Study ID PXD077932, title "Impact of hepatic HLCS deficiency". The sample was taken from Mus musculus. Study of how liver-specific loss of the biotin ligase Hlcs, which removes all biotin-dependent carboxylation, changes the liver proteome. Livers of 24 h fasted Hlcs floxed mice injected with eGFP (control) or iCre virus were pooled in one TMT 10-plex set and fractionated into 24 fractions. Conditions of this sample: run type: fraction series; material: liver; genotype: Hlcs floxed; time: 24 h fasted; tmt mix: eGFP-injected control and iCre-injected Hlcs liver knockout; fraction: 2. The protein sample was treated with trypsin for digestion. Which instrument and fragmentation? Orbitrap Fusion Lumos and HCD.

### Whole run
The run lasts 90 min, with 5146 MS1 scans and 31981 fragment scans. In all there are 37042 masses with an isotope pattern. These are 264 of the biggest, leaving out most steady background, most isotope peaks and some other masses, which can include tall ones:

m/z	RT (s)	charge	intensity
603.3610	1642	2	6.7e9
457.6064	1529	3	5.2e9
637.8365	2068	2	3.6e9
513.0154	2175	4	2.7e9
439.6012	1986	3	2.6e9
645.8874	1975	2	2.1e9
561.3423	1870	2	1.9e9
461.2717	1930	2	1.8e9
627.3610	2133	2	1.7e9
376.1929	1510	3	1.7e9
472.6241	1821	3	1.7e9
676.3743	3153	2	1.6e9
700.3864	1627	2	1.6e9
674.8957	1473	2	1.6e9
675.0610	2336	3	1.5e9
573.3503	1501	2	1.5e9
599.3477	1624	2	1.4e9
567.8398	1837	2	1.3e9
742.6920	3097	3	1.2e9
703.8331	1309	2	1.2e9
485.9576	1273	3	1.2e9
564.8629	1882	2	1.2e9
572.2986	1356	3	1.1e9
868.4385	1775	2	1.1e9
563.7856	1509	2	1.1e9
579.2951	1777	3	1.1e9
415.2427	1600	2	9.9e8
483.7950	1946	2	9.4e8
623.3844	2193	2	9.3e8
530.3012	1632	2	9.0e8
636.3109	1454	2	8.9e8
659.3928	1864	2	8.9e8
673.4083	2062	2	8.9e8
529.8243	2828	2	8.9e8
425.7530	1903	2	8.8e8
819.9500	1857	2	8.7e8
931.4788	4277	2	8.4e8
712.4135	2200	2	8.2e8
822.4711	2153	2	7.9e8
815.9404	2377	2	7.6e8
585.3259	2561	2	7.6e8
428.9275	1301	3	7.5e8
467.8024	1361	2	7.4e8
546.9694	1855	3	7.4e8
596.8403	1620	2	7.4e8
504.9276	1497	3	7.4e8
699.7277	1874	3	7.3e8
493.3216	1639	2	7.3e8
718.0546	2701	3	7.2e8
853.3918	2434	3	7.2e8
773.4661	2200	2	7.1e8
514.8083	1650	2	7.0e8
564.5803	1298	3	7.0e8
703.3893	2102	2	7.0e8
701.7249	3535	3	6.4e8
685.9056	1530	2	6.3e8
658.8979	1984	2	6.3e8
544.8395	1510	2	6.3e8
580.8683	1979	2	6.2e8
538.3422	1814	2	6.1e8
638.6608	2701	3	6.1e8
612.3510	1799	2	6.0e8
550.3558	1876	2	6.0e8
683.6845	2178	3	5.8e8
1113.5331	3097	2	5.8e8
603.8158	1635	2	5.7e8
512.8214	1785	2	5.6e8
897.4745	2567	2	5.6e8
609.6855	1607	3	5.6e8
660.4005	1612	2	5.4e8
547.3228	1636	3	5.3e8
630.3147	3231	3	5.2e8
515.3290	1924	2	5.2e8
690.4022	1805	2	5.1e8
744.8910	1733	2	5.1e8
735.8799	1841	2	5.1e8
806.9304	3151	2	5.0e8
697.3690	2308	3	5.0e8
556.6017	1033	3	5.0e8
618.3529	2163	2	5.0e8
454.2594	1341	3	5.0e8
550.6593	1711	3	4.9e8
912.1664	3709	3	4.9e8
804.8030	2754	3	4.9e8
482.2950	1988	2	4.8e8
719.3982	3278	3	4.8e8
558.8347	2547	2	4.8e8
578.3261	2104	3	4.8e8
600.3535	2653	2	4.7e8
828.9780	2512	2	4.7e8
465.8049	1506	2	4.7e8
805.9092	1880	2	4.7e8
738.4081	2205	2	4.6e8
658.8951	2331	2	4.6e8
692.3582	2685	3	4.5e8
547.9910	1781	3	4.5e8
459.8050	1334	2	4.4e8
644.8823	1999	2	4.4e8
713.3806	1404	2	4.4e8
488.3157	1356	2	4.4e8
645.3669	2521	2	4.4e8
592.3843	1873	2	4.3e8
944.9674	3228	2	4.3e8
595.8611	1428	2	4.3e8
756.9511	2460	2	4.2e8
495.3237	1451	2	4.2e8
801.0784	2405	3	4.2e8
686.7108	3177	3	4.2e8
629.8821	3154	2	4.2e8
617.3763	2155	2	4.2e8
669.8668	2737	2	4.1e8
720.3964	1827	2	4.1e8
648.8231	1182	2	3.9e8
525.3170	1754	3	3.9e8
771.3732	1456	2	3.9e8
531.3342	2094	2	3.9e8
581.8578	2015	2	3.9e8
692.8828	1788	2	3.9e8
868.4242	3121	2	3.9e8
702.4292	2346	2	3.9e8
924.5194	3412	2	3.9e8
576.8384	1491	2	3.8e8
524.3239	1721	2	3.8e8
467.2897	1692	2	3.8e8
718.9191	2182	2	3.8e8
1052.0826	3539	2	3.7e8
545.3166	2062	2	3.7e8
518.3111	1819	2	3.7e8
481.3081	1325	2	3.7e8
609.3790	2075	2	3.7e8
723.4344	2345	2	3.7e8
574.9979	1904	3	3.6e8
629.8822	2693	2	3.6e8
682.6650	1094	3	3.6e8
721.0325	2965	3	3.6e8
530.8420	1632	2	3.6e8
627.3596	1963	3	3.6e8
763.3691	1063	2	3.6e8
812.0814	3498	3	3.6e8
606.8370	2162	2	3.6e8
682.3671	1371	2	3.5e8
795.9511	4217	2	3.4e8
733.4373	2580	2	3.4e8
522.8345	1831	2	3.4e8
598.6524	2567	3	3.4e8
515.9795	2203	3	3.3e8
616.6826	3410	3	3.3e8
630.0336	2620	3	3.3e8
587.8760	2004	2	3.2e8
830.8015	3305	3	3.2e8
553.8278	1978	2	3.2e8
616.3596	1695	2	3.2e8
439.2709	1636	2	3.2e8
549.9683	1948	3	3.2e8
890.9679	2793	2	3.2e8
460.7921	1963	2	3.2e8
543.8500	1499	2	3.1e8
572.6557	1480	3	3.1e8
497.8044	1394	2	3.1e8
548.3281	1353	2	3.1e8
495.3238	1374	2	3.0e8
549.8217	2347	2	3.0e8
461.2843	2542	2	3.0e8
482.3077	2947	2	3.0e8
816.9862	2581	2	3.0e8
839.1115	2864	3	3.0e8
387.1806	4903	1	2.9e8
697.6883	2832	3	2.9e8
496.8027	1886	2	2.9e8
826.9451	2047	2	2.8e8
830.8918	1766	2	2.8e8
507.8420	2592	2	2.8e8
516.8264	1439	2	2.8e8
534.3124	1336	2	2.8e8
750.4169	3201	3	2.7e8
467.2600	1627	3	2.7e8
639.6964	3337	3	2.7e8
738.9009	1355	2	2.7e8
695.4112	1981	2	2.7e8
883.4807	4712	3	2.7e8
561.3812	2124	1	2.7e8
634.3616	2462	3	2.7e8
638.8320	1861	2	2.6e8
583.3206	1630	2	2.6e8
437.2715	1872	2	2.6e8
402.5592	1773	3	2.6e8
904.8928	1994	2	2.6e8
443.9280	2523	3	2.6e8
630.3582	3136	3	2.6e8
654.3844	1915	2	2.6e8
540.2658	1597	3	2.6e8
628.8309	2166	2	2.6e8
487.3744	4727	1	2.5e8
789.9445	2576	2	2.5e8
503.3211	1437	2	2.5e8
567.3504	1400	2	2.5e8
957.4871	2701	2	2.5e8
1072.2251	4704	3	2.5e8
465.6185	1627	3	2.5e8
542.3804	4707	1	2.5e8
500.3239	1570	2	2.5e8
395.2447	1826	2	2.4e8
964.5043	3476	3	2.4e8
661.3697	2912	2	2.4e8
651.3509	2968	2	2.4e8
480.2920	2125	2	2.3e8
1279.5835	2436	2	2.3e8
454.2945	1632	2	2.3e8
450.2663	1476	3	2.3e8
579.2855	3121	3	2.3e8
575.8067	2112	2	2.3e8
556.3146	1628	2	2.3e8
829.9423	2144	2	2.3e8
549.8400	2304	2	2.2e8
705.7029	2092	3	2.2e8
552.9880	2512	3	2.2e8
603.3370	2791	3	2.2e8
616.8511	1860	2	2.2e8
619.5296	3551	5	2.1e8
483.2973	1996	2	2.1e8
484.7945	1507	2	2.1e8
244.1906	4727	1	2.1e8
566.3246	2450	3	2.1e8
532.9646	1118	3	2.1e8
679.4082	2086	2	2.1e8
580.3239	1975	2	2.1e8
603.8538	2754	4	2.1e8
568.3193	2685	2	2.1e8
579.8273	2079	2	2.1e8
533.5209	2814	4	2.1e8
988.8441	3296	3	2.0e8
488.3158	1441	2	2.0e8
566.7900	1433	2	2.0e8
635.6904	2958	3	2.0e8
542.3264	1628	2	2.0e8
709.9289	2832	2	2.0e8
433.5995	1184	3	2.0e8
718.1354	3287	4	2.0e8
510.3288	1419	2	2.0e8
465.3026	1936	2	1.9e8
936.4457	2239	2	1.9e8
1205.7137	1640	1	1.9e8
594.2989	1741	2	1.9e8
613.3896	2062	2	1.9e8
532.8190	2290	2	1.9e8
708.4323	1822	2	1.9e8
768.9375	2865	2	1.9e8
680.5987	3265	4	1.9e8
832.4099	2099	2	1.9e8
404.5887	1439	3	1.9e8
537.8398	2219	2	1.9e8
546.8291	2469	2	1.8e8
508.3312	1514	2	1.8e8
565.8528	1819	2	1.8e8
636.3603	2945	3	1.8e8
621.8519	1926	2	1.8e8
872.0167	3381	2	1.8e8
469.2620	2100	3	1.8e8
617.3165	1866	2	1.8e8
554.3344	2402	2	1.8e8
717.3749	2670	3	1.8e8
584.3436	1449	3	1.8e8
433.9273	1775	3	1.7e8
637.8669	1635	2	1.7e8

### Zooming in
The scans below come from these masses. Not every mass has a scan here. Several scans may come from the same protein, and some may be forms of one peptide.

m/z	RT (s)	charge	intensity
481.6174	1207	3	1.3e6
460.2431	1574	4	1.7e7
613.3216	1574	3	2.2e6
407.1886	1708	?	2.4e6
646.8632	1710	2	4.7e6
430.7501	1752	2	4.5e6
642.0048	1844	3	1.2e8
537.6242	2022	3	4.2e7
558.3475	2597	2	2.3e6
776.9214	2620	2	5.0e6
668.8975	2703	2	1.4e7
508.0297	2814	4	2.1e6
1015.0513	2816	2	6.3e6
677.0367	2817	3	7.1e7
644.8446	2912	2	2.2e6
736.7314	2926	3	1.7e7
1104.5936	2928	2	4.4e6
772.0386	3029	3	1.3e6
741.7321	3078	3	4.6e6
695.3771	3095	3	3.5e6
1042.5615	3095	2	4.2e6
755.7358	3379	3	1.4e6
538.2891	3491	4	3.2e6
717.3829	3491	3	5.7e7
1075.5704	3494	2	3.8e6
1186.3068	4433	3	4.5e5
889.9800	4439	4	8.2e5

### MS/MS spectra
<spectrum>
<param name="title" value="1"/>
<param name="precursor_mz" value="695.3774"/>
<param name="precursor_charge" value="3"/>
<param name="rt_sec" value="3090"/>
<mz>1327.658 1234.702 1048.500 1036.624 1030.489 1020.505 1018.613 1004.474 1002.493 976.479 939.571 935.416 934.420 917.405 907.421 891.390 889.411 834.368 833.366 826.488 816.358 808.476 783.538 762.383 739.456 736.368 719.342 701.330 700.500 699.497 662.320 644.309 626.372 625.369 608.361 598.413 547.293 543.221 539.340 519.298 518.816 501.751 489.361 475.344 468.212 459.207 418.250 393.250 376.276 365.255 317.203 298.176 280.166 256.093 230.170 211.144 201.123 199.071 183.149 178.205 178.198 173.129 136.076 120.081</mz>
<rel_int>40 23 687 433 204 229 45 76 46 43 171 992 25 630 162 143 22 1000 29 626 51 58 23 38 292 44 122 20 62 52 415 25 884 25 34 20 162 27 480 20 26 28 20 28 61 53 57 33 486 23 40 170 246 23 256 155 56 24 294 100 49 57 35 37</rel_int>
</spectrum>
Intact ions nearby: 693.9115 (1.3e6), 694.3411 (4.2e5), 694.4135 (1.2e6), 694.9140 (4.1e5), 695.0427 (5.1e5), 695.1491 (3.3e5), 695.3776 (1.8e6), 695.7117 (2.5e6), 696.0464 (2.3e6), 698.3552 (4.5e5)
Proposed peptides:
#1 [+229.1629]-STEDGDTLPLSLSYK[+229.1629] - firm, 99%
From: Diphosphomevalonate decarboxylase (Mvd, Q99JF5)
Identified fragments:
136.076,immonium Y
173.129,int. LS-CO
183.149,int. LP-CO
201.123,int. LS
211.144,int. LP
230.170,tag ion
280.166,int. PLS-H2O
298.176,int. PLS
317.203,b1
376.276,y1
418.250,b2
518.816,y7^2
519.298,a3
539.340,y2
547.293,b3
608.361,y3-H2O
626.372,y3
644.309,b4-H2O
662.320,b4
701.330,b5-H2O
719.342,b5
739.456,y4
808.476,y5-H2O
816.358,b6-H2O
826.488,y5
834.368,b6
907.421,a7
917.405,b7-H2O
935.416,b7
939.571,y6
1018.613,y7-H2O
1020.505,a8
1030.489,b8-H2O
1036.624,y7
1048.500,b8
1327.658,b11-H2O

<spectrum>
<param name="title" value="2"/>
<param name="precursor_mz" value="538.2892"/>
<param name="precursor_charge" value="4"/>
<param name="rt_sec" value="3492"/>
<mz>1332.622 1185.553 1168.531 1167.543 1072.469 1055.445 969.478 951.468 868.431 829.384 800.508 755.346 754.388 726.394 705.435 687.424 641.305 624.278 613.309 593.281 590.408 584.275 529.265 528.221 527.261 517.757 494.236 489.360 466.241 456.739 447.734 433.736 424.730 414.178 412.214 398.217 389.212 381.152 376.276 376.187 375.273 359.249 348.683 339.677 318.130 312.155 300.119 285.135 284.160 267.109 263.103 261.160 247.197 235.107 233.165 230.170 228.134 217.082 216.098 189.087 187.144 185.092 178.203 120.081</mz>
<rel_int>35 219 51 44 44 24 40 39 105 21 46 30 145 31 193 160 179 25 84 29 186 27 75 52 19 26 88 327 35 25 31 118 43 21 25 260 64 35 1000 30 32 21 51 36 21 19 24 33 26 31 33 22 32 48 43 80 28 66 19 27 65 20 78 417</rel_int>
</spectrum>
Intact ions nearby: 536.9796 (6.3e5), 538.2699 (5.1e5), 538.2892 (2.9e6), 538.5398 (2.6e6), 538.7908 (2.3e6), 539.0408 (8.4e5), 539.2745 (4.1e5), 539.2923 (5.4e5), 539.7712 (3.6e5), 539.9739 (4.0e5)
Proposed peptides:
#1 LNEHFLNTTDFLDTIK[+229.1629] - firm, 99%
From: Isocitrate dehydrogenase [NADP], mitochondrial (Idh2, P54071)
Identified fragments:
120.081,immonium F
189.087,int. TD-CO
216.098,int. NT
217.082,int. TD
228.134,b2
230.170,tag ion
233.165,int. FL-CO
235.107,int. DF-CO
261.160,int. FL
263.103,int. DF
267.109,int. EH
285.135,int. HF
300.119,int. TTD-H2O
318.130,int. TTD
359.249,y1-NH3
376.187,int. DFL
376.276,y1
381.152,int. NEH
398.217,int. HFL
414.178,int. EHF
466.241,a4
489.360,y2
494.236,b4
527.261,int. EHFL
528.221,int. NEHF
584.275,b10-H2O^2
590.408,y3
593.281,b10^2
613.309,a5
624.278,b5-NH3
641.305,b5
687.424,y4-H2O
705.435,y4
726.394,a6
754.388,b6
800.508,y5-H2O
868.431,b7
951.468,b8-H2O
969.478,b8
1167.543,b10-H2O
1168.531,b10-NH3
1185.553,b10
1332.622,b11

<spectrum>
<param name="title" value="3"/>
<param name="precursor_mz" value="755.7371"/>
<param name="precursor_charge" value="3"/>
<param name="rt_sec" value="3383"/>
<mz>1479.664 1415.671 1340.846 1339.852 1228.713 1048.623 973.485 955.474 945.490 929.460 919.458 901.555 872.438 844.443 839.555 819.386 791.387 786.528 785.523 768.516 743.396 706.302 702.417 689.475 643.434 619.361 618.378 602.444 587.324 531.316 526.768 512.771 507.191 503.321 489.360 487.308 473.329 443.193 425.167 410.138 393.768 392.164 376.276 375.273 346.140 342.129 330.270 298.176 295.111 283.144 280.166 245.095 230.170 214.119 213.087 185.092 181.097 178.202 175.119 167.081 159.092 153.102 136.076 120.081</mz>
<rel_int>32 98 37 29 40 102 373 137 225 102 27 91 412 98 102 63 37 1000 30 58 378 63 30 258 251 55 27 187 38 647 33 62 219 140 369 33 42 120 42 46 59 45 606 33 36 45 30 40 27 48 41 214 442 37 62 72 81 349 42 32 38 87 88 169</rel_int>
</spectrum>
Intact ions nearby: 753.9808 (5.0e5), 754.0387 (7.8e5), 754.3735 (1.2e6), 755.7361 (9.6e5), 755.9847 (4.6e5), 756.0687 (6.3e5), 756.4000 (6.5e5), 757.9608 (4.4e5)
Proposed peptides:
#1 [+42.0106]-MK[+229.1629]PDETPM[+15.9949]FDPSLLK[+229.1629] - firm, 99%
From: Glucosamine 6-phosphate N-acetyltransferase (Gnpnat1, Q9JK38)
Identified fragments:
120.081,immonium F
167.081,int. PS-H2O
185.092,int. PS
213.087,int. PD
230.170,tag ion
245.095,int. PM[+15.9949]
280.166,int. PSL-H2O
295.111,int. M[+15.9949]F
298.176,int. PSL
342.129,int. PDE
346.140,int. TPM[+15.9949]
376.276,y1
392.164,int. PM[+15.9949]F
393.768,y5^2
410.138,int. M[+15.9949]FD
489.360,y2
503.321,a2
507.191,int. PM[+15.9949]FD
526.768,b7-H2O^2
531.316,b2
602.444,y3
689.475,y4
743.396,b4
768.516,y5-H2O
786.528,y5
844.443,a5
872.438,b5
901.555,y6
945.490,a6
955.474,b6-H2O
973.485,b6
1048.623,y7
1228.713,y9-CH4SO
1415.671,b10-CH4SO
1479.664,b10

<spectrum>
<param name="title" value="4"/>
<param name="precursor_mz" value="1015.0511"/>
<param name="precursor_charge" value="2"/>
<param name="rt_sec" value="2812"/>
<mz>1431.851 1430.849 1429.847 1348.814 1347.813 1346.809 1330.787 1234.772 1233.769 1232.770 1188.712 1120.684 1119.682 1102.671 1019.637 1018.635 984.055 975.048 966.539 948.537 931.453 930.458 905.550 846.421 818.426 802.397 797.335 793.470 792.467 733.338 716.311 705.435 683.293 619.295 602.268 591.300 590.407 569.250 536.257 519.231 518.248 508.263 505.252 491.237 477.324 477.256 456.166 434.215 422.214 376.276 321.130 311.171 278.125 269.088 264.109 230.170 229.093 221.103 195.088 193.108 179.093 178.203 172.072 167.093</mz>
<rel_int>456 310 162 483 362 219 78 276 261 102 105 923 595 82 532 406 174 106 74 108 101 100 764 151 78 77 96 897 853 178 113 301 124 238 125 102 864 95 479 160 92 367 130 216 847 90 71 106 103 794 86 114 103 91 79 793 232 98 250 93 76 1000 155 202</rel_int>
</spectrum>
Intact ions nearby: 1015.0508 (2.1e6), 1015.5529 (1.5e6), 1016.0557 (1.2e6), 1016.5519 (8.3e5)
Proposed peptides:
#1 NGGLGHM[+15.9949]NITLLSDITK[+229.1629] - firm, 99%
From: Thioredoxin-dependent peroxide reductase, mitochondrial (Prdx3, P20108)
Identified fragments:
167.093,int. GH-CO
172.072,b2
195.088,int. GH
229.093,b3
230.170,tag ion
376.276,y1
456.166,int. GHM[+15.9949]N
477.324,y2
508.263,a6
518.248,b6-H2O
519.231,b6-NH3
536.257,b6
590.407,y3
619.295,b7-CH4SO
683.293,b7
705.435,y4
733.338,b8-CH4SO
792.467,y5
797.335,b8
846.421,b9-CH4SO
905.550,y6
1018.635,y7
1119.682,y8
1232.770,y9
1346.809,y10
1429.847,y11-CH4SO

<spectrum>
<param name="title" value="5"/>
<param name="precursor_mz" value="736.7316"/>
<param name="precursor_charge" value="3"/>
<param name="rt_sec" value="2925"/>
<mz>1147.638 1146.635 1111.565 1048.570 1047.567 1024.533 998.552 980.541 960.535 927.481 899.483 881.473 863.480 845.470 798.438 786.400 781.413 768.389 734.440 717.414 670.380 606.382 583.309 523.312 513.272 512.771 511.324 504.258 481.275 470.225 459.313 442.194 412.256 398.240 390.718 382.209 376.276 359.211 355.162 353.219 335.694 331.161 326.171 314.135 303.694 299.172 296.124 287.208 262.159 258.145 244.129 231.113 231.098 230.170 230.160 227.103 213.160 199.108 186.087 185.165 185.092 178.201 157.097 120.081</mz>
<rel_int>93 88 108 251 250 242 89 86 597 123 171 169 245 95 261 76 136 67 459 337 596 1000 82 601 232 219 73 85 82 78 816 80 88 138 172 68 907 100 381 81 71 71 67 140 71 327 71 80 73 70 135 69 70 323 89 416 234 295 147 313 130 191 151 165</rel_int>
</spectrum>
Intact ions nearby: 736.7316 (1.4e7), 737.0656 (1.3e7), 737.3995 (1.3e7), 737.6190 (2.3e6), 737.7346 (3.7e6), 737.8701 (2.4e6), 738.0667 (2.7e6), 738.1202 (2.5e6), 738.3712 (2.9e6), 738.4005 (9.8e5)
Proposed peptides:
#1 VLGQLTETGVVSPEQFM[+15.9949]K[+229.1629] - firm, 99%
From: Glucosamine 6-phosphate N-acetyltransferase (Gnpnat1, Q9JK38)
Identified fragments:
120.081,immonium F
185.165,a2
213.160,b2
230.160,y2-CH4SO^2
230.170,tag ion
258.145,int. TGV
262.159,y2^2
296.124,int. SPE-H2O
299.172,int. LGQ
303.694,y3-CH4SO^2
314.135,int. SPE
335.694,y3^2
355.162,int. PEQ
376.276,y1
398.240,b4
412.256,int. LGQL
442.194,int. SPEQ
459.313,y2-CH4SO
504.258,y6-NH3^2
511.324,b5
512.771,y6^2
513.272,y6^2 M+1
523.312,y2
606.382,y3-CH4SO
670.380,y3
734.440,y4-CH4SO
781.413,y4-NH3
798.438,y4
863.480,y5-CH4SO
881.473,b9-H2O
899.483,b9
927.481,y5
960.535,y6-CH4SO
980.541,b10-H2O
998.552,b10
1024.533,y6
1047.567,y7-CH4SO
1048.570,y7-CH4SO M+1
1111.565,y7
1146.635,y8-CH4SO
1147.638,y8-CH4SO M+1

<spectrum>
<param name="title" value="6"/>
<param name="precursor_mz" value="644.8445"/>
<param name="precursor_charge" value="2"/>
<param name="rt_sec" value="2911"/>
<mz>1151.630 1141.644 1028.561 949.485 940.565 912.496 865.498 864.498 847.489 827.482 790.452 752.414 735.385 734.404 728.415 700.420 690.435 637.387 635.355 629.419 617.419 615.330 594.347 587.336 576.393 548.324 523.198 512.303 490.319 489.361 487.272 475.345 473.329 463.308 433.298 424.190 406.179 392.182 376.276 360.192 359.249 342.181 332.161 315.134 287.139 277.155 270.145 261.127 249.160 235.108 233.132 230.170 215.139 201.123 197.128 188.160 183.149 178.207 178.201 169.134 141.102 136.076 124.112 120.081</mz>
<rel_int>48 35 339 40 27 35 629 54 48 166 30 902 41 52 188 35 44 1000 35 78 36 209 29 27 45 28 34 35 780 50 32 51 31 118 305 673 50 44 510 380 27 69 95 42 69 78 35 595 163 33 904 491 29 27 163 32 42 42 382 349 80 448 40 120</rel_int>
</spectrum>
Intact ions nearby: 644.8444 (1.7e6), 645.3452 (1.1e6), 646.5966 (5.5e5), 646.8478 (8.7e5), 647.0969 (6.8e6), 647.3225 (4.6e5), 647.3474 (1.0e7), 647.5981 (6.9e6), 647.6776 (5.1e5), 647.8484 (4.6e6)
Proposed peptides:
#1 M[+15.9949]LYLDFGGK[+229.1629] - firm, 99%
From: Beta-1-syntrophin (Sntb1, Q99L88)
Identified fragments:
120.081,immonium F
136.076,immonium Y
197.128,b2-CH4SO
230.170,tag ion
233.132,a2
249.160,int. LY-CO
261.127,b2
277.155,int. LY
359.249,y1-NH3
360.192,b3-CH4SO
376.276,y1
392.182,int. YLD
406.179,b3-H2O
424.190,b3
433.298,y2
490.319,y3
637.387,y4
734.404,y5-H2O
735.385,y5-NH3
752.414,y5
847.489,y6-H2O
865.498,y6
1028.561,y7
1141.644,y8

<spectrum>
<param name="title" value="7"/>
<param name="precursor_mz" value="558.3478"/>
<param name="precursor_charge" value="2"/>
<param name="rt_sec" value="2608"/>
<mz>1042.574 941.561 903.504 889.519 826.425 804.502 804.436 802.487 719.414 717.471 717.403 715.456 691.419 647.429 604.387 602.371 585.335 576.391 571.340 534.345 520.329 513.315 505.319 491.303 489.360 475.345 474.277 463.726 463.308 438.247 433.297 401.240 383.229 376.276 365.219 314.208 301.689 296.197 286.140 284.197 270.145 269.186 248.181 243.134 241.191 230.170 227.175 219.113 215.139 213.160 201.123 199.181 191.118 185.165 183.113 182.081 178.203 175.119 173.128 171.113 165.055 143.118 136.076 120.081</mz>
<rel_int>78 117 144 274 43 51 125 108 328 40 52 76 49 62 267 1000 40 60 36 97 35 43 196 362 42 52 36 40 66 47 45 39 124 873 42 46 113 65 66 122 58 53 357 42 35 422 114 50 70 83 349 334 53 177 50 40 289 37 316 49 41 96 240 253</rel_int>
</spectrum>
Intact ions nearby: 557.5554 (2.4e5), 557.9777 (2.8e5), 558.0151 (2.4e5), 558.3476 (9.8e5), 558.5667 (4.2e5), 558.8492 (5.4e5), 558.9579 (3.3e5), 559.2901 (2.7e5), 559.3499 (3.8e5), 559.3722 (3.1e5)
Proposed peptides:
#1 SLLSLPEK[+229.1629] - firm, 99%
From: Cell division cycle and apoptosis regulator protein 1 (Ccar1, Q8CH18)
Identified fragments:
173.128,a2
183.113,b2-H2O
201.123,b2
230.170,tag ion
296.197,b3-H2O
314.208,b3
376.276,y1
383.229,b4-H2O
401.240,b4
505.319,y2
602.371,y3
715.456,y4
802.487,y5

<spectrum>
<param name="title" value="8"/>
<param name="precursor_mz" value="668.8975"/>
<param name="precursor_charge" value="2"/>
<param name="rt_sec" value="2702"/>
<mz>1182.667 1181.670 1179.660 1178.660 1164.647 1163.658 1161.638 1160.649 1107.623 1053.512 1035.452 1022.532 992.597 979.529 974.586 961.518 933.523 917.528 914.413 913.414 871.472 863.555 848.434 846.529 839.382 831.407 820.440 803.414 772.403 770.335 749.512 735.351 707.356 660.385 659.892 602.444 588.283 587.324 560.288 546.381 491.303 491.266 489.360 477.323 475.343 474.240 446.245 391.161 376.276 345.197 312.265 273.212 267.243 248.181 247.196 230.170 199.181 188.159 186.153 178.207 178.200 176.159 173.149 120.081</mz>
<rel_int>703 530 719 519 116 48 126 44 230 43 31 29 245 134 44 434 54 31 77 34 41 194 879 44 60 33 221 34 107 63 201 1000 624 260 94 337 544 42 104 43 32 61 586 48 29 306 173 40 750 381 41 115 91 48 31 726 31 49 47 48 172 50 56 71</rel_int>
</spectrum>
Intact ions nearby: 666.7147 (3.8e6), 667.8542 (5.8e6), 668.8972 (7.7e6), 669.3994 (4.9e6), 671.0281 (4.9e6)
Proposed peptides:
#1 [+229.1629]-DENFILK[+229.1629] - firm, 99%
From: Peptidyl-prolyl cis-trans isomerase A (Ppia, P17742) (or a close relative)
Identified fragments:
120.081,immonium F
230.170,tag ion
345.197,b1
376.276,y1
391.161,int. ENF
446.245,a2
474.240,b2
489.360,y2
560.288,a3
588.283,b3
602.444,y3
659.892,p-H2O^2
660.385,p-NH3^2
707.356,a4
735.351,b4
749.512,y4
820.440,a5
831.407,b5-NH3
846.529,y5-NH3
848.434,b5
863.555,y5
933.523,a6
961.518,b6
974.586,y6-H2O
992.597,y6

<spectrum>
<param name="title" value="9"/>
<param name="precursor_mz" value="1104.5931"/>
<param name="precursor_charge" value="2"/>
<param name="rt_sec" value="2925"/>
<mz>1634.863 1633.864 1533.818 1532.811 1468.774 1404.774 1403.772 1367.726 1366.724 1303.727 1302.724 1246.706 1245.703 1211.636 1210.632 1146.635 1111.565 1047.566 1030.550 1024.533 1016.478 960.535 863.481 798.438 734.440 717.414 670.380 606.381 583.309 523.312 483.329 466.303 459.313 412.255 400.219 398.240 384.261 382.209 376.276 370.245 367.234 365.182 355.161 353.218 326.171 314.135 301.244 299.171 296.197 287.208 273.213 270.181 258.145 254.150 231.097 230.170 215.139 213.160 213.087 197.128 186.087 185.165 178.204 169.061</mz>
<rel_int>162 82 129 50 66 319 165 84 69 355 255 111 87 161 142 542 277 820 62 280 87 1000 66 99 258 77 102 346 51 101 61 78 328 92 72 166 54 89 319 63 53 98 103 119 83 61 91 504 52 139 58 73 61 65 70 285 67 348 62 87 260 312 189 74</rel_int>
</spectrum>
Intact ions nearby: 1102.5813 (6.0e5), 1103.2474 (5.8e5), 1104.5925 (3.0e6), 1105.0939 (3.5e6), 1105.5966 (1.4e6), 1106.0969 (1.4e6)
The same neutral mass as scan 5, at another charge and at about the same time. Recurring here: scan 5's b2, b4, y1, y2, y3, y4, y6 and y7.
Proposed peptides:
#1 VLGQLTETGVVSPEQFM[+15.9949]K[+229.1629] - firm, 99%
From: Glucosamine 6-phosphate N-acetyltransferase (Gnpnat1, Q9JK38)
Identified fragments:
185.165,a2
213.160,b2
230.170,tag ion
258.145,int. TGV
270.181,b3
299.171,int. LGQ
314.135,int. SPE
355.161,int. PEQ
370.245,a4
376.276,y1
398.240,b4
400.219,int. GQLT
412.255,int. LGQL
459.313,y2-CH4SO
523.312,y2
606.381,y3-CH4SO
670.380,y3
734.440,y4-CH4SO
798.438,y4
863.481,y5-CH4SO
960.535,y6-CH4SO
1024.533,y6
1047.566,y7-CH4SO
1111.565,y7
1146.635,y8-CH4SO
1210.632,y8
1211.636,y8 M+1
1245.703,y9-CH4SO
1246.706,y9-CH4SO M+1
1302.724,y10-CH4SO
1303.727,y10-CH4SO M+1
1366.724,y10
1367.726,y10 M+1
1403.772,y11-CH4SO
1532.811,y12-CH4SO
1633.864,y13-CH4SO

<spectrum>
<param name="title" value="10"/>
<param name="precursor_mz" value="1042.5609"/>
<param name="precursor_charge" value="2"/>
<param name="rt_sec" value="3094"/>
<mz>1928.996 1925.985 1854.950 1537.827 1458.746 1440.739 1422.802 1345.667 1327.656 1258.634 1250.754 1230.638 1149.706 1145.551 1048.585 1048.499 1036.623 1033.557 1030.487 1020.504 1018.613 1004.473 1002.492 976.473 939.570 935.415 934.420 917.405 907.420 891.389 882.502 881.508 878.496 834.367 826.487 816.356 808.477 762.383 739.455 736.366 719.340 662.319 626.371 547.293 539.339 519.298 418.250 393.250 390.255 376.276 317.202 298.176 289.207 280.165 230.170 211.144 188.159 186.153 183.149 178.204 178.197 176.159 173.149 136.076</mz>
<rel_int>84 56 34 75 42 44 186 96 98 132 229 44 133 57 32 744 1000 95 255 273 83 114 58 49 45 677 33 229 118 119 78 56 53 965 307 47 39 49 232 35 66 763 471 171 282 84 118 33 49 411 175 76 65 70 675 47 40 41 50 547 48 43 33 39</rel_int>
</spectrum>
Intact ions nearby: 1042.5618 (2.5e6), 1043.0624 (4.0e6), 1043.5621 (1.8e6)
Same neutral mass as scan 1, at another charge and at about the same time. The peaks in common include that scan's b8, y1, y2, y3, y4, y5, y6 and y7.
Proposed peptides:
#1 [+229.1629]-STEDGDTLPLSLSYK[+229.1629] - firm, 99%
From: Diphosphomevalonate decarboxylase (Mvd, Q99JF5)
Identified fragments:
136.076,immonium Y
183.149,int. LP-CO
211.144,int. LP
230.170,tag ion
280.165,int. PLS-H2O
289.207,a1
298.176,int. PLS
317.202,b1
376.276,y1
390.255,a2
418.250,b2
519.298,a3
539.339,y2
547.293,b3
626.371,y3
662.319,b4
719.340,b5
739.455,y4
808.477,y5-H2O
816.356,b6-H2O
826.487,y5
834.367,b6
907.420,a7
917.405,b7-H2O
935.415,b7
939.570,y6
1018.613,y7-H2O
1020.504,a8
1030.487,b8-H2O
1033.557,p-H2O^2
1036.623,y7
1048.499,b8
1145.551,b9
1149.706,y8
1230.638,a10
1250.754,y9
1258.634,b10
1327.656,b11-H2O
1345.667,b11
1422.802,y11
1440.739,b12-H2O
1458.746,b12
1537.827,y12

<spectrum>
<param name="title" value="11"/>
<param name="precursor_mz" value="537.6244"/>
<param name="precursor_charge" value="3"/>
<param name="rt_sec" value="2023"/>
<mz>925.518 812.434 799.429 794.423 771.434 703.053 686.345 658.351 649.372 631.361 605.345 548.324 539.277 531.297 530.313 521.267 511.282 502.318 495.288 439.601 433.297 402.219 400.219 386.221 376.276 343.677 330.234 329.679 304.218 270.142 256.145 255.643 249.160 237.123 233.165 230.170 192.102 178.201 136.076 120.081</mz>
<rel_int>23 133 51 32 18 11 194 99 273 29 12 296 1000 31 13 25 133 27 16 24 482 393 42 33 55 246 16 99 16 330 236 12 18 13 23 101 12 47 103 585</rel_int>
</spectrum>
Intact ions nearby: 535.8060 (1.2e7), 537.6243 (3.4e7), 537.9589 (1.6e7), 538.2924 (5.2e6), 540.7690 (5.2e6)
Proposed peptides:
#1 [+229.1629]-GDHFLYTN[+0.9840]GK[+229.1629] - firm, 99%
From: WD repeat-containing protein 1 (Wdr1, O88342)
Identified fragments:
120.081,immonium F
136.076,immonium Y
230.170,tag ion
270.142,b3^2
343.677,b4^2
376.276,y1
400.219,b5^2
402.219,b2
433.297,y2
511.282,a3
521.267,b3-H2O
530.313,y3-H2O
531.297,y3-NH3
539.277,b3
548.324,y3
631.361,y4-H2O
649.372,y4
658.351,a4
686.345,b4
771.434,a5
794.423,y5-H2O
799.429,b5
812.434,y5
925.518,y6

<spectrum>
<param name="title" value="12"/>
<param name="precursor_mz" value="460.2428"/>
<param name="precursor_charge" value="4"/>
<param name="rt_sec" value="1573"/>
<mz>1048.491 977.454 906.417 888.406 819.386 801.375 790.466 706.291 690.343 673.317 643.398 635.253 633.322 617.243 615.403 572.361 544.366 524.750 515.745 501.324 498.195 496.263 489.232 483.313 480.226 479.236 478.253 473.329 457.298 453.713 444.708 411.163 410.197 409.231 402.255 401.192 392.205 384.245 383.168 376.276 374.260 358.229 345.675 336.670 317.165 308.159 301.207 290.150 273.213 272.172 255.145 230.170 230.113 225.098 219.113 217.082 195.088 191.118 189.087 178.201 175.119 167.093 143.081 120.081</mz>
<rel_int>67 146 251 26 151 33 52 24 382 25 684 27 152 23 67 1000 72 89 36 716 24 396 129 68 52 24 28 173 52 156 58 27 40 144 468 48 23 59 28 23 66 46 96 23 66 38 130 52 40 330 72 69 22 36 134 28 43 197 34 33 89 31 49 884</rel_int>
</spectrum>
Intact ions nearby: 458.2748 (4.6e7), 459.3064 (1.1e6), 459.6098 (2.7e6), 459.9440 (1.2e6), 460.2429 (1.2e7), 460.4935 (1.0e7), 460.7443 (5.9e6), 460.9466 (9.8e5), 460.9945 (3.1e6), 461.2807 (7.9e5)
Proposed peptides:
#1 [+229.1629]-ATVAAFAASEGHSHPR - firm, 99%
From: Protein lin-7 homolog A (Lin7a, Q8JZS0) (or a close relative)
Identified fragments:
120.081,immonium F
143.081,int. AA
167.093,int. GH-CO
175.119,y1
189.087,int. SE-CO
191.118,int. AF-CO
195.088,int. GH
217.082,int. SE
219.113,int. AF
225.098,int. HS
230.113,int. AAS
230.170,tag ion
255.145,y2-NH3
272.172,y2
273.213,a1
290.150,int. AAF
301.207,b1
308.159,y5-H2O^2
317.165,y5^2
336.670,y6-H2O^2
345.675,y6^2
374.260,a2
384.245,b2-H2O
392.205,y3-NH3
401.192,y7-H2O^2
402.255,b2
409.231,y3
410.197,y7^2
411.163,int. SEGH
444.708,y8-H2O^2
453.713,y8^2
473.329,a3
478.253,y4-H2O
479.236,y4-NH3
480.226,y9-H2O^2
483.313,b3-H2O
489.232,y9^2
496.263,y4
501.324,b3
515.745,y10-H2O^2
524.750,y10^2
544.366,a4
572.361,b4
615.403,a5
633.322,y5
643.398,b5
673.317,y6-NH3
690.343,y6
790.466,b6
801.375,y7-H2O
819.386,y7
888.406,y8-H2O
906.417,y8
977.454,y9
1048.491,y10

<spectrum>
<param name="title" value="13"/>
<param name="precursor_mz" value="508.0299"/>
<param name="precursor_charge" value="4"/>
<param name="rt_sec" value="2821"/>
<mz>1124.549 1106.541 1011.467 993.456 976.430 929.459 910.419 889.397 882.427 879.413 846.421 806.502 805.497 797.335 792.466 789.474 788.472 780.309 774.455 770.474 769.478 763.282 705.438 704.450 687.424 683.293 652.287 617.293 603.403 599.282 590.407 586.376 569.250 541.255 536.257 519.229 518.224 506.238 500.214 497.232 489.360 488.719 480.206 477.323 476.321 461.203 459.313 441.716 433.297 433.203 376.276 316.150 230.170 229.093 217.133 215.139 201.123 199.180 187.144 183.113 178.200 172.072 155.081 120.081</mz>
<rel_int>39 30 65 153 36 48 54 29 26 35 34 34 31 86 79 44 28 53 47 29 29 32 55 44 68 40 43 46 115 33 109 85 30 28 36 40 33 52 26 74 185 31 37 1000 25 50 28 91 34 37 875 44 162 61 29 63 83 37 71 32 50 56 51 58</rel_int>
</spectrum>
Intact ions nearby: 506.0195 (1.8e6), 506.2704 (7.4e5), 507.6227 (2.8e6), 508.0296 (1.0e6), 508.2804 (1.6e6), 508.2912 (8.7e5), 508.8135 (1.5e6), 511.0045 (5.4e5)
The same neutral mass as scan 4, at another charge and at about the same time. Recurring here: that scan's b6, b7, b8, y1, y2, y3, y4 and y5.
Proposed peptides:
#1 NGGLGHM[+15.9949]NITLLSDITK[+229.1629] - firm, 99%
From: Thioredoxin-dependent peroxide reductase, mitochondrial (Prdx3, P20108)
Identified fragments:
172.072,b2
183.113,int. LS-H2O
187.144,int. IT-CO
201.123,int. LS
215.139,int. IT
229.093,b3
230.170,tag ion
316.150,int. LSD
376.276,y1
459.313,y2-H2O
477.323,y2
497.232,b10-H2O^2
506.238,b10^2
519.229,b6-NH3
536.257,b6
590.407,y3
683.293,b7
687.424,y4-H2O
705.438,y4
774.455,y5-H2O
780.309,b8-NH3
792.466,y5
797.335,b8
846.421,b9-CH4SO
882.427,a9
910.419,b9
993.456,b10-H2O
1011.467,b10
1106.541,b11-H2O
1124.549,b11

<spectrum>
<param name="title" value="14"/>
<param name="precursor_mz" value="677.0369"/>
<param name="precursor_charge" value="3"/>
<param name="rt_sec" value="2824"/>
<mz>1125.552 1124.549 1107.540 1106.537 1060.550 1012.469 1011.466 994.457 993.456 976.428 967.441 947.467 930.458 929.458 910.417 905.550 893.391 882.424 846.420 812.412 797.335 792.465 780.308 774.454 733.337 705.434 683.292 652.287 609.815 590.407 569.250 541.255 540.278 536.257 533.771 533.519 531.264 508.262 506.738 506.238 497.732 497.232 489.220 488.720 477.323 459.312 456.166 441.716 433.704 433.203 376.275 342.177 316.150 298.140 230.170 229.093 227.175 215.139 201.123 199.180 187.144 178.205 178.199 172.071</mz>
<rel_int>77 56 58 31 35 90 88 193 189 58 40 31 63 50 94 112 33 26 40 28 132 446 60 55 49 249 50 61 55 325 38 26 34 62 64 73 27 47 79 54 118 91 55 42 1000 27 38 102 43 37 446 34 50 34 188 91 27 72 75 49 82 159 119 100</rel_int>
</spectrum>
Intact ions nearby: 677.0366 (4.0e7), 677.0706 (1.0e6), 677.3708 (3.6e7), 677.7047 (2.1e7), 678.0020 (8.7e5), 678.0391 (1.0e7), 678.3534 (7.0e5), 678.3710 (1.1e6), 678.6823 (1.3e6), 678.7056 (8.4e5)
The same neutral mass as scan 4, in a different charge state and at about the same time. Shared peaks include scan 4's b7, b8, y1, y2, y3, y4, y5 and y6.
Proposed peptides:
#1 NGGLGHM[+15.9949]NITLLSDITK[+229.1629] - firm, 99%
From: Thioredoxin-dependent peroxide reductase, mitochondrial (Prdx3, P20108)
Identified fragments:
172.071,b2
187.144,int. IT-CO
199.180,int. LL-CO
201.123,int. LS
215.139,int. IT
227.175,int. LL
229.093,b3
230.170,tag ion
298.140,int. LSD-H2O
316.150,int. LSD
342.177,b4
376.275,y1
456.166,int. GHM[+15.9949]N
459.312,y2-H2O
477.323,y2
497.232,b10-H2O^2
506.238,b10^2
508.262,a6
536.257,b6
590.407,y3
683.292,b7
705.434,y4
733.337,b8-CH4SO
774.454,y5-H2O
780.308,b8-NH3
792.465,y5
797.335,b8
846.420,b9-CH4SO
882.424,a9
893.391,b9-NH3
905.550,y6
910.417,b9
947.467,b10-CH4SO
993.456,b10-H2O
994.457,b10-H2O M+1
1011.466,b10
1012.469,b10 M+1
1060.550,b11-CH4SO
1106.537,b11-H2O
1124.549,b11
1125.552,b11 M+1

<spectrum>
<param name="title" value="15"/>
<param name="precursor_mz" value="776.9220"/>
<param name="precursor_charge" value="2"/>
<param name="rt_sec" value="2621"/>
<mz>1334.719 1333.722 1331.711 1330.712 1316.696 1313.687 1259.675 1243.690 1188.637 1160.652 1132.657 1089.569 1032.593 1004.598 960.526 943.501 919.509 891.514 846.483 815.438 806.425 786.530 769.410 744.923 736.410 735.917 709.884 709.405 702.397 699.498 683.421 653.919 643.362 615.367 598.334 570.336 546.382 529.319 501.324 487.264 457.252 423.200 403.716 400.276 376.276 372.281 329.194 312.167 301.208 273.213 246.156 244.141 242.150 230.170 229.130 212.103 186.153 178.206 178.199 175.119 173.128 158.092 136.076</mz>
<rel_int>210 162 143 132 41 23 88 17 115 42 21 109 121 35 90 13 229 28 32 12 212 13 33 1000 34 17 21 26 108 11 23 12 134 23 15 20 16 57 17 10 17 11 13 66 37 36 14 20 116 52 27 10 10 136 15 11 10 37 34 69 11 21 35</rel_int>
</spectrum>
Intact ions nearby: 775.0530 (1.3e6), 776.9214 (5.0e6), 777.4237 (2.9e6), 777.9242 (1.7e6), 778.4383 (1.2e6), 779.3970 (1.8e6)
Proposed peptides:
#1 [+229.1629]-AVENYLIQM[+15.9949]AR - firm, 99%
From: Programmed cell death protein 5 (Pdcd5, P56812)
Identified fragments:
136.076,immonium Y
158.092,y1-NH3
175.119,y1
229.130,y2-NH3
230.170,tag ion
246.156,y2
273.213,a1
301.208,b1
329.194,y3-CH4SO
372.281,a2
400.276,b2
457.252,y4-CH4SO
501.324,a3
529.319,b3
570.336,y5-CH4SO
615.367,a4
643.362,b4
683.421,y6-CH4SO
744.923,p-CH4SO^2
806.425,b5
846.483,y7-CH4SO
891.514,a6
919.509,b6
960.526,y8-CH4SO
1004.598,a7
1032.593,b7
1089.569,y9-CH4SO
1132.657,a8
1160.652,b8
1188.637,y10-CH4SO
1243.690,b9-CH4SO

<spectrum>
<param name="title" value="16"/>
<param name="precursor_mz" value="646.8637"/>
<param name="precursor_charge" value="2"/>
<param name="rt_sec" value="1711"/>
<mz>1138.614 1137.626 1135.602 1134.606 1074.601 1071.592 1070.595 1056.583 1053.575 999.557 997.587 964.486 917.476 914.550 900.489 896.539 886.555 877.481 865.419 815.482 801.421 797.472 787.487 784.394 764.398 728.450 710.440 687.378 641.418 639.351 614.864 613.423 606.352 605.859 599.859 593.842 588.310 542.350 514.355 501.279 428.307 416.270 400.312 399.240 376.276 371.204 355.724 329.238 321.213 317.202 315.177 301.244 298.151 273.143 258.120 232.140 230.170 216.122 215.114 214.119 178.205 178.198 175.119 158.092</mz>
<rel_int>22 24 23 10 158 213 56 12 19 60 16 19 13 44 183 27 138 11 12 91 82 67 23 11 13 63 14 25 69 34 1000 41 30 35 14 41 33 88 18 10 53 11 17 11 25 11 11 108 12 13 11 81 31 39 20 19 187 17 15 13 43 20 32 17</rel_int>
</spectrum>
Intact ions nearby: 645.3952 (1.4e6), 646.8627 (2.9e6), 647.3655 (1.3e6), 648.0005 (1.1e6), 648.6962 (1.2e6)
Proposed peptides:
#1 [+229.1629]-VVNVSSVM[+15.9949]GR - firm, 99%
From: Retinol dehydrogenase 16 (Rdh16, O54909)
Identified fragments:
158.092,y1-NH3
175.119,y1
215.114,y2-NH3
230.170,tag ion
232.140,y2
301.244,a1
315.177,y3-CH4SO
329.238,b1
400.312,a2
428.307,b2
501.279,y5-CH4SO
514.355,a3
542.350,b3
588.310,y6-CH4SO
613.423,a4
614.864,p-CH4SO^2
641.418,b4
687.378,y7-CH4SO
710.440,b5-H2O
728.450,b5
787.487,a6
797.472,b6-H2O
801.421,y8-CH4SO
815.482,b6
865.419,y8
886.555,a7
896.539,b7-H2O
900.489,y9-CH4SO
914.550,b7
964.486,y9
997.587,b8-CH4SO

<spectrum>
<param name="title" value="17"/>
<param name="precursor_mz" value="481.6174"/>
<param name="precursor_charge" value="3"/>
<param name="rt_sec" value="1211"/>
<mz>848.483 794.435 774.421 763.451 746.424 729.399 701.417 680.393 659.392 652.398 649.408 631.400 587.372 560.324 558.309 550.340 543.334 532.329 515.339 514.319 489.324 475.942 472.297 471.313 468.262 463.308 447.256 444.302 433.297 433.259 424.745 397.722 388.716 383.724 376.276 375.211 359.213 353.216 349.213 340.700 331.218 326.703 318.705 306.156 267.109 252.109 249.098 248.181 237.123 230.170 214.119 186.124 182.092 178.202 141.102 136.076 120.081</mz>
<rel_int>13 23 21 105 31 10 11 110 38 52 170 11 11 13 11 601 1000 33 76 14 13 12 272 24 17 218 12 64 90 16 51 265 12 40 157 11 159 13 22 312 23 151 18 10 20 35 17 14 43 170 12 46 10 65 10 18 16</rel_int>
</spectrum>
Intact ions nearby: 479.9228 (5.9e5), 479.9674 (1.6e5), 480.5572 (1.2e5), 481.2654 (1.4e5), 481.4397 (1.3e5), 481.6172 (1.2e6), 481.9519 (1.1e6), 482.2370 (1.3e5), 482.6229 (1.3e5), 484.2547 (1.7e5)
Proposed peptides:
#1 [+229.1629]-EIAHNVSSK[+229.1629] - firm, 99%
From: Large ribosomal subunit protein eL32 (Rpl32, P62911) (or a close relative)
Identified fragments:
186.124,int. NV-CO
214.119,int. NV
230.170,tag ion
252.109,int. HN
331.218,a1
340.700,b4^2
359.213,b1
376.276,y1
388.716,b5-H2O^2
397.722,b5^2
444.302,a2
447.256,b6^2
463.308,y2
472.297,b2
475.942,p-NH3^3
515.339,a3
532.329,y3-H2O
543.334,b3
550.340,y3
631.400,y4-H2O
649.408,y4
652.398,a4
680.393,b4
746.424,y5-NH3
763.451,y5
794.435,b5

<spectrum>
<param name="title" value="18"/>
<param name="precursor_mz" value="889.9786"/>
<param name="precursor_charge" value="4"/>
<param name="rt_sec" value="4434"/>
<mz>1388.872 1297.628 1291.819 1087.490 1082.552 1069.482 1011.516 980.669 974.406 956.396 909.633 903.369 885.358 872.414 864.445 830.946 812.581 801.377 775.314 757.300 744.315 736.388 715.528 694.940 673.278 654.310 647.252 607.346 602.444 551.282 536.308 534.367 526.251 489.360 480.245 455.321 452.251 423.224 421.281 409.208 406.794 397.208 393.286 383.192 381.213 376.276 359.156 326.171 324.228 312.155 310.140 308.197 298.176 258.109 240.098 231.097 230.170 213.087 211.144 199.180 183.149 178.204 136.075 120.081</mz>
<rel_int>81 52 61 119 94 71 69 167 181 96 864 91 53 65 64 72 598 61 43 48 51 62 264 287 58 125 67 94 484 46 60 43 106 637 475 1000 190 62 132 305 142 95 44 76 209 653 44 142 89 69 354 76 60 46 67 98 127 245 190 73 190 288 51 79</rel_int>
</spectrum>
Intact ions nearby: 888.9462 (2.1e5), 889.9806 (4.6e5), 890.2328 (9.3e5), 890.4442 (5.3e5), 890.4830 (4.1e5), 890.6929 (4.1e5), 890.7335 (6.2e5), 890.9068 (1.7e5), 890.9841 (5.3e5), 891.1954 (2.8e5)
Proposed peptides:
#1 TEADTEQQALPLPDLAEQFAPPDVAPPLLIK[+229.1629] - firm, 99%
From: Phosphatidylinositol 3-kinase regulatory subunit alpha (Pik3r1, P26450)
Identified fragments:
120.081,immonium F
183.149,int. LP-CO
211.144,int. LP
213.087,b2-H2O
230.170,tag ion
231.097,b2
240.098,int. EQ-H2O
258.109,int. EQ
308.197,int. PLP
310.140,int. PPD
312.155,int. PDV
324.228,int. LPL
326.171,int. LPD
359.156,int. TEQ
376.276,y1
383.192,int. PDVA
397.208,int. PDLA
406.794,y5^2
409.208,int. PPDV
421.281,int. LPLP
423.224,int. PLPD
455.321,y6^2
480.245,int. PPDVA
489.360,y2
526.251,int. PDLAE
534.367,int. PPLLI
536.308,int. PLPDL
602.444,y3
607.346,int. PLPDLA
647.252,b6
654.310,int. PDLAEQ
694.940,y11^2
715.528,y4
757.300,b7-H2O
775.314,b7
812.581,y5
885.358,b8-H2O
903.369,b8
909.633,y6
956.396,b9-H2O
974.406,b9
980.669,y7
1069.482,b10-H2O
1087.490,b10
1291.819,y10
1297.628,b12
1388.872,y11

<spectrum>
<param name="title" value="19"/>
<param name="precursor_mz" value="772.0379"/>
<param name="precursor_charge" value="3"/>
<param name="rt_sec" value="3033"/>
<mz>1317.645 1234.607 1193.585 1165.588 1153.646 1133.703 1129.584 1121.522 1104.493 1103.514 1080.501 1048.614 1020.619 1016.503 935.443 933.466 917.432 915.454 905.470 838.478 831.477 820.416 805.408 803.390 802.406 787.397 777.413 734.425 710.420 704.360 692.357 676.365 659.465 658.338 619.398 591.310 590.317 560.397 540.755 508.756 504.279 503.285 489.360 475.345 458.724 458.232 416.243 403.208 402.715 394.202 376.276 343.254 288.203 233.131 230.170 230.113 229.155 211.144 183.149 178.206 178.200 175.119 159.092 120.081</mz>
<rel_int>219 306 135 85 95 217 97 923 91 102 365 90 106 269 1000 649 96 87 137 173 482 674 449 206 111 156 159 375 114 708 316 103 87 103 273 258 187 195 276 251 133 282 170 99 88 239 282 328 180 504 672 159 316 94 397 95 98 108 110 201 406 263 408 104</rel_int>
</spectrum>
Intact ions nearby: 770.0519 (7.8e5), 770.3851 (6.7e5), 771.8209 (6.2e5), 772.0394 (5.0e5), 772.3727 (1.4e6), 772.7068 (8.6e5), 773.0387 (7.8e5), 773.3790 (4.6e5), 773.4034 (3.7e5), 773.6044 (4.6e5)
Proposed peptides:
#1 [+229.1629]-LC[+57.0215]SNTQM[+15.9949]LWDQTSSEIR - firm, 99%
From: Retinol dehydrogenase 16 (Rdh16, O54909)
Identified fragments:
159.092,immonium W
175.119,y1
230.113,int. TQ
230.170,tag ion
288.203,y2
343.254,b1
503.285,b2
504.279,y4
590.317,b3
591.310,y5
676.365,a4
692.357,y6
704.360,b4
777.413,a5
787.397,b5-H2O
802.406,y7-H2O
803.390,y7-NH3
805.408,b5
820.416,y7
905.470,a6
915.454,b6-H2O
917.432,y8-H2O
933.466,b6
935.443,y8
1016.503,b7-CH4SO
1080.501,b7
1103.514,y9-H2O
1104.493,y9-NH3
1121.522,y9
1129.584,b8-CH4SO
1165.588,a8
1193.585,b8
1234.607,y10
1317.645,y11-CH4SO

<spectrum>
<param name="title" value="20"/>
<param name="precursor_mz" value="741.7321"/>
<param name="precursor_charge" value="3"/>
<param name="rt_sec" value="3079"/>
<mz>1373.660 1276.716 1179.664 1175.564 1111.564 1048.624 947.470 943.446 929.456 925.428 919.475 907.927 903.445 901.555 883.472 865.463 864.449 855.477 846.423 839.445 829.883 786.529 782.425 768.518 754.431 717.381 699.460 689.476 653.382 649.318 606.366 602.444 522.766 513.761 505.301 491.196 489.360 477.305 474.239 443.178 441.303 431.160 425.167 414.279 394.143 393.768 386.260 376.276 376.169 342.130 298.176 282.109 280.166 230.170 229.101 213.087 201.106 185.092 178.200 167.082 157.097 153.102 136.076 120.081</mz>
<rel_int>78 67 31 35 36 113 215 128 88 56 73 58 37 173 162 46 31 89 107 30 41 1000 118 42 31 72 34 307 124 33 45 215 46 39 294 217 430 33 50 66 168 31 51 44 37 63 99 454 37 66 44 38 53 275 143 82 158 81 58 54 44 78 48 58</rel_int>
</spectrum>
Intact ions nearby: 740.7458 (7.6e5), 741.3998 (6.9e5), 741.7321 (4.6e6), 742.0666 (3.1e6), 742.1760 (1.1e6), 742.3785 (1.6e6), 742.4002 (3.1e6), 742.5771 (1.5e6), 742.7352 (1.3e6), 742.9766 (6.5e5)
Relative to scan 3, the neutral mass is about 42.02 Da lighter. Recurring here: scan 3's y1, y2, y3, y4, y5, y5^2, y6 and y7.
Proposed peptides:
#1 M[+15.9949]K[+229.1629]PDETPMFDPSLLK[+229.1629] - firm, 99%
From: Glucosamine 6-phosphate N-acetyltransferase (Gnpnat1, Q9JK38)
Identified fragments:
120.081,immonium F
157.097,int. PS-CO
167.082,int. PS-H2O
185.092,int. PS
201.106,int. PM-CO
213.087,int. PD
229.101,int. PM
230.170,tag ion
280.166,int. PSL-H2O
298.176,int. PSL
342.130,int. PDE
376.169,int. PMF
376.276,y1
393.768,y5^2
394.143,int. MFD
441.303,b2-CH4SO
443.178,int. PDET
474.239,b6^2
477.305,a2
489.360,y2
491.196,int. PMFD
505.301,b2
513.761,b7-H2O^2
522.766,b7^2
602.444,y3
653.382,b4-CH4SO
689.476,y4
717.381,b4
768.518,y5-H2O
782.425,b5-CH4SO
786.529,y5
846.423,b5
883.472,b6-CH4SO
901.555,y6
919.475,a6
929.456,b6-H2O
947.470,b6
1048.624,y7
1111.564,b8-CH4SO
1175.564,b8
1179.664,y8
1276.716,y9
1373.660,b10-CH4SO

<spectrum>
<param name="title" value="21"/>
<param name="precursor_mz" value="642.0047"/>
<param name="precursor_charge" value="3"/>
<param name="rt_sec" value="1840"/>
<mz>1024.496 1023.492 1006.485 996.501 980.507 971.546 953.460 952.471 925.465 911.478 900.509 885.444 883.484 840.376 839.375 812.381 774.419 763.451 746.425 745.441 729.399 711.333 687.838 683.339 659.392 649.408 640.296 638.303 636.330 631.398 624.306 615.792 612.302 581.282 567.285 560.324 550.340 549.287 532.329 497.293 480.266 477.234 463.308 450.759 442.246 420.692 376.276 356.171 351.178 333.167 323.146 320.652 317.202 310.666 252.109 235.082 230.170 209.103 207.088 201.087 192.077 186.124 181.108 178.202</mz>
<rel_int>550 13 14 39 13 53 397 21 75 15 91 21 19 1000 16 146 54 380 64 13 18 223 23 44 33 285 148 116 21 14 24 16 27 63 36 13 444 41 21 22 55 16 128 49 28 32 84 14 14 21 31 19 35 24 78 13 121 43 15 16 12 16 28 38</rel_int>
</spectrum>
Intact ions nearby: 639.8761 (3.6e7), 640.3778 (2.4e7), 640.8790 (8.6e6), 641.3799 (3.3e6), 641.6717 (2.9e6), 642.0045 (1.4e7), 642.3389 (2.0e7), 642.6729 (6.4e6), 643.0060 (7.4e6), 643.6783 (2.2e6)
Compared with scan 17, the neutral mass is about 481.16 Da heavier. Shared peaks include that scan's y1, y2, y3, y4 and y5. Shifted by that mass, divided by the ion's charge: that scan's b1 to 840.376 (b5 here), b2 to 953.460 (b6 here), b3 to 1024.496 (b7 here), b4^2 to 581.282 (b8^2 here), b5^2 to 638.303 (b9^2 here).
Proposed peptides:
#1 [+229.1629]-SYC[+57.0215]AEIAHNVSSK[+229.1629] - firm, 99%
From: Large ribosomal subunit protein eL32 (Rpl32, P62911)
Identified fragments:
181.108,int. AH-CO
201.087,int. AE
209.103,int. AH
230.170,tag ion
252.109,int. HN
317.202,b1
323.146,int. AHN
351.178,int. HNV
376.276,y1
442.246,y6-NH3^2
450.759,y6^2
463.308,y2
480.266,b2
532.329,y3-H2O
550.340,y3
581.282,b8^2
612.302,a3
631.398,y4-H2O
636.330,p-NH3^3
638.303,b9^2
640.296,b3
649.408,y4
683.339,a4
687.838,b10^2
711.333,b4
745.441,y5-H2O
746.425,y5-NH3
763.451,y5
812.381,a5
840.376,b5
883.484,y6-NH3
900.509,y6
925.465,a6
953.460,b6
971.546,y7
996.501,a7
1006.485,b7-H2O
1024.496,b7

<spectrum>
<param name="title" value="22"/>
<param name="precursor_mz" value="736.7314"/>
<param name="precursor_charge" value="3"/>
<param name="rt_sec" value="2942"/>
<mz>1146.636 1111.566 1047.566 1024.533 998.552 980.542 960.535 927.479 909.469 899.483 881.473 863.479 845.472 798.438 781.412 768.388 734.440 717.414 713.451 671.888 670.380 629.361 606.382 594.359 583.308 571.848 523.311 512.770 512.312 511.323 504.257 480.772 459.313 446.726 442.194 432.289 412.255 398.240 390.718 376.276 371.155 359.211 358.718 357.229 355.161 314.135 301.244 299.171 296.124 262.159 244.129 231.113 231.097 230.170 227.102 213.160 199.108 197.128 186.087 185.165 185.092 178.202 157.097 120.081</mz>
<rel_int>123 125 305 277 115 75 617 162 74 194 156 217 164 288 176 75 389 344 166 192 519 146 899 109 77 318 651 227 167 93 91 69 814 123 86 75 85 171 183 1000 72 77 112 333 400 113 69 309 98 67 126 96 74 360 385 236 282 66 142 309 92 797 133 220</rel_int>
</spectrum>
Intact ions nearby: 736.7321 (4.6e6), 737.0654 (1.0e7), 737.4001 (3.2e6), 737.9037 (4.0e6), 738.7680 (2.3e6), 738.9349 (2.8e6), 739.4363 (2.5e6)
The same precursor as scan 5 and at about the same time. Recurring here: scan 5's y2, y2^2, y3, y4, y5, y6, y6^2 and y7.
Proposed peptides:
#1 VLGQLTETGVVSPEQFM[+15.9949]K[+229.1629] - firm, 99%
From: Glucosamine 6-phosphate N-acetyltransferase (Gnpnat1, Q9JK38)
Identified fragments:
120.081,immonium F
185.165,a2
213.160,b2
230.170,tag ion
262.159,y2^2
296.124,int. SPE-H2O
299.171,int. LGQ
314.135,int. SPE
355.161,int. PEQ
376.276,y1
398.240,b4
412.255,int. LGQL
442.194,int. SPEQ
459.313,y2-CH4SO
480.772,y6-CH4SO^2
504.257,y6-NH3^2
511.323,b5
512.770,y6^2
523.311,y2
594.359,b6-H2O
606.382,y3-CH4SO
670.380,y3
734.440,y4-CH4SO
781.412,y4-NH3
798.438,y4
863.479,y5-CH4SO
881.473,b9-H2O
899.483,b9
909.469,y5-H2O
927.479,y5
960.535,y6-CH4SO
980.542,b10-H2O
998.552,b10
1024.533,y6
1047.566,y7-CH4SO
1111.566,y7
1146.636,y8-CH4SO

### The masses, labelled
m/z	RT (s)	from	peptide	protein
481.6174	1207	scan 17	[+229.1629]-EIAHNVSSK[+229.1629]	Rpl32 (or a close relative)
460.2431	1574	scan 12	[+229.1629]-ATVAAFAASEGHSHPR	Lin7a (or a close relative)
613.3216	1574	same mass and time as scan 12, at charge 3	[+229.1629]-ATVAAFAASEGHSHPR	Lin7a (or a close relative)
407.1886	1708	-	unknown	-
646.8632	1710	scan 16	[+229.1629]-VVNVSSVM[+15.9949]GR	Rdh16
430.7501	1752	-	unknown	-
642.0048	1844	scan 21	[+229.1629]-SYC[+57.0215]AEIAHNVSSK[+229.1629]	Rpl32
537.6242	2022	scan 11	[+229.1629]-GDHFLYTN[+0.9840]GK[+229.1629]	Wdr1
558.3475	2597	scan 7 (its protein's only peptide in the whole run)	SLLSLPEK[+229.1629]	Ccar1 (rests on one peptide)
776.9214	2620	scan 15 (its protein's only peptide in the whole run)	[+229.1629]-AVENYLIQM[+15.9949]AR	Pdcd5 (rests on one peptide)
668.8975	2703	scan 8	[+229.1629]-DENFILK[+229.1629]	Ppia (or a close relative)
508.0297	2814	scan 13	NGGLGHM[+15.9949]NITLLSDITK[+229.1629]	Prdx3
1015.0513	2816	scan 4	NGGLGHM[+15.9949]NITLLSDITK[+229.1629]	Prdx3
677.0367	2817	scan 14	NGGLGHM[+15.9949]NITLLSDITK[+229.1629]	Prdx3
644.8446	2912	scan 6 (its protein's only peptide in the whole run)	M[+15.9949]LYLDFGGK[+229.1629]	Sntb1 (rests on one peptide)
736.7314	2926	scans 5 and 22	VLGQLTETGVVSPEQFM[+15.9949]K[+229.1629]	Gnpnat1
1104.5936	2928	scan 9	VLGQLTETGVVSPEQFM[+15.9949]K[+229.1629]	Gnpnat1
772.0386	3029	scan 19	[+229.1629]-LC[+57.0215]SNTQM[+15.9949]LWDQTSSEIR	Rdh16
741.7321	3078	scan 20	M[+15.9949]K[+229.1629]PDETPMFDPSLLK[+229.1629]	Gnpnat1
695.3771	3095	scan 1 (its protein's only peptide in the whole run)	[+229.1629]-STEDGDTLPLSLSYK[+229.1629]	Mvd (rests on one peptide)
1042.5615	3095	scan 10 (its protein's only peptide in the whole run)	[+229.1629]-STEDGDTLPLSLSYK[+229.1629]	Mvd (rests on one peptide)
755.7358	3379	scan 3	[+42.0106]-MK[+229.1629]PDETPM[+15.9949]FDPSLLK[+229.1629]	Gnpnat1
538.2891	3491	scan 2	LNEHFLNTTDFLDTIK[+229.1629]	Idh2
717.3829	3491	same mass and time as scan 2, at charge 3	LNEHFLNTTDFLDTIK[+229.1629]	Idh2
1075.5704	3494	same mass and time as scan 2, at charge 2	LNEHFLNTTDFLDTIK[+229.1629]	Idh2
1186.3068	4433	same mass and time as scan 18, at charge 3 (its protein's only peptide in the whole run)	TEADTEQQALPLPDLAEQFAPPDVAPPLLIK[+229.1629]	Pik3r1 (rests on one peptide)
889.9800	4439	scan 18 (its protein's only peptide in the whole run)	TEADTEQQALPLPDLAEQFAPPDVAPPLLIK[+229.1629]	Pik3r1 (rests on one peptide)

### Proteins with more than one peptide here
- Scans 3, 5, 9, 20 and 22: 2 peptides of Glucosamine 6-phosphate N-acetyltransferase (Gnpnat1, Q9JK38). These scans cover residues 1-15 and 56-73 of its 184 residues.
- Scans 16 and 19: 2 peptides of Retinol dehydrogenase 16 (Rdh16, O54909). These scans cover residues 159-168 and 219-235 of its 317 residues.
- Scans 17 and 21: 2 peptides of Large ribosomal subunit protein eL32 (Rpl32, P62911). These scans cover residues 94-106 of its 135 residues. 1 of the peptides could also come from a close relative.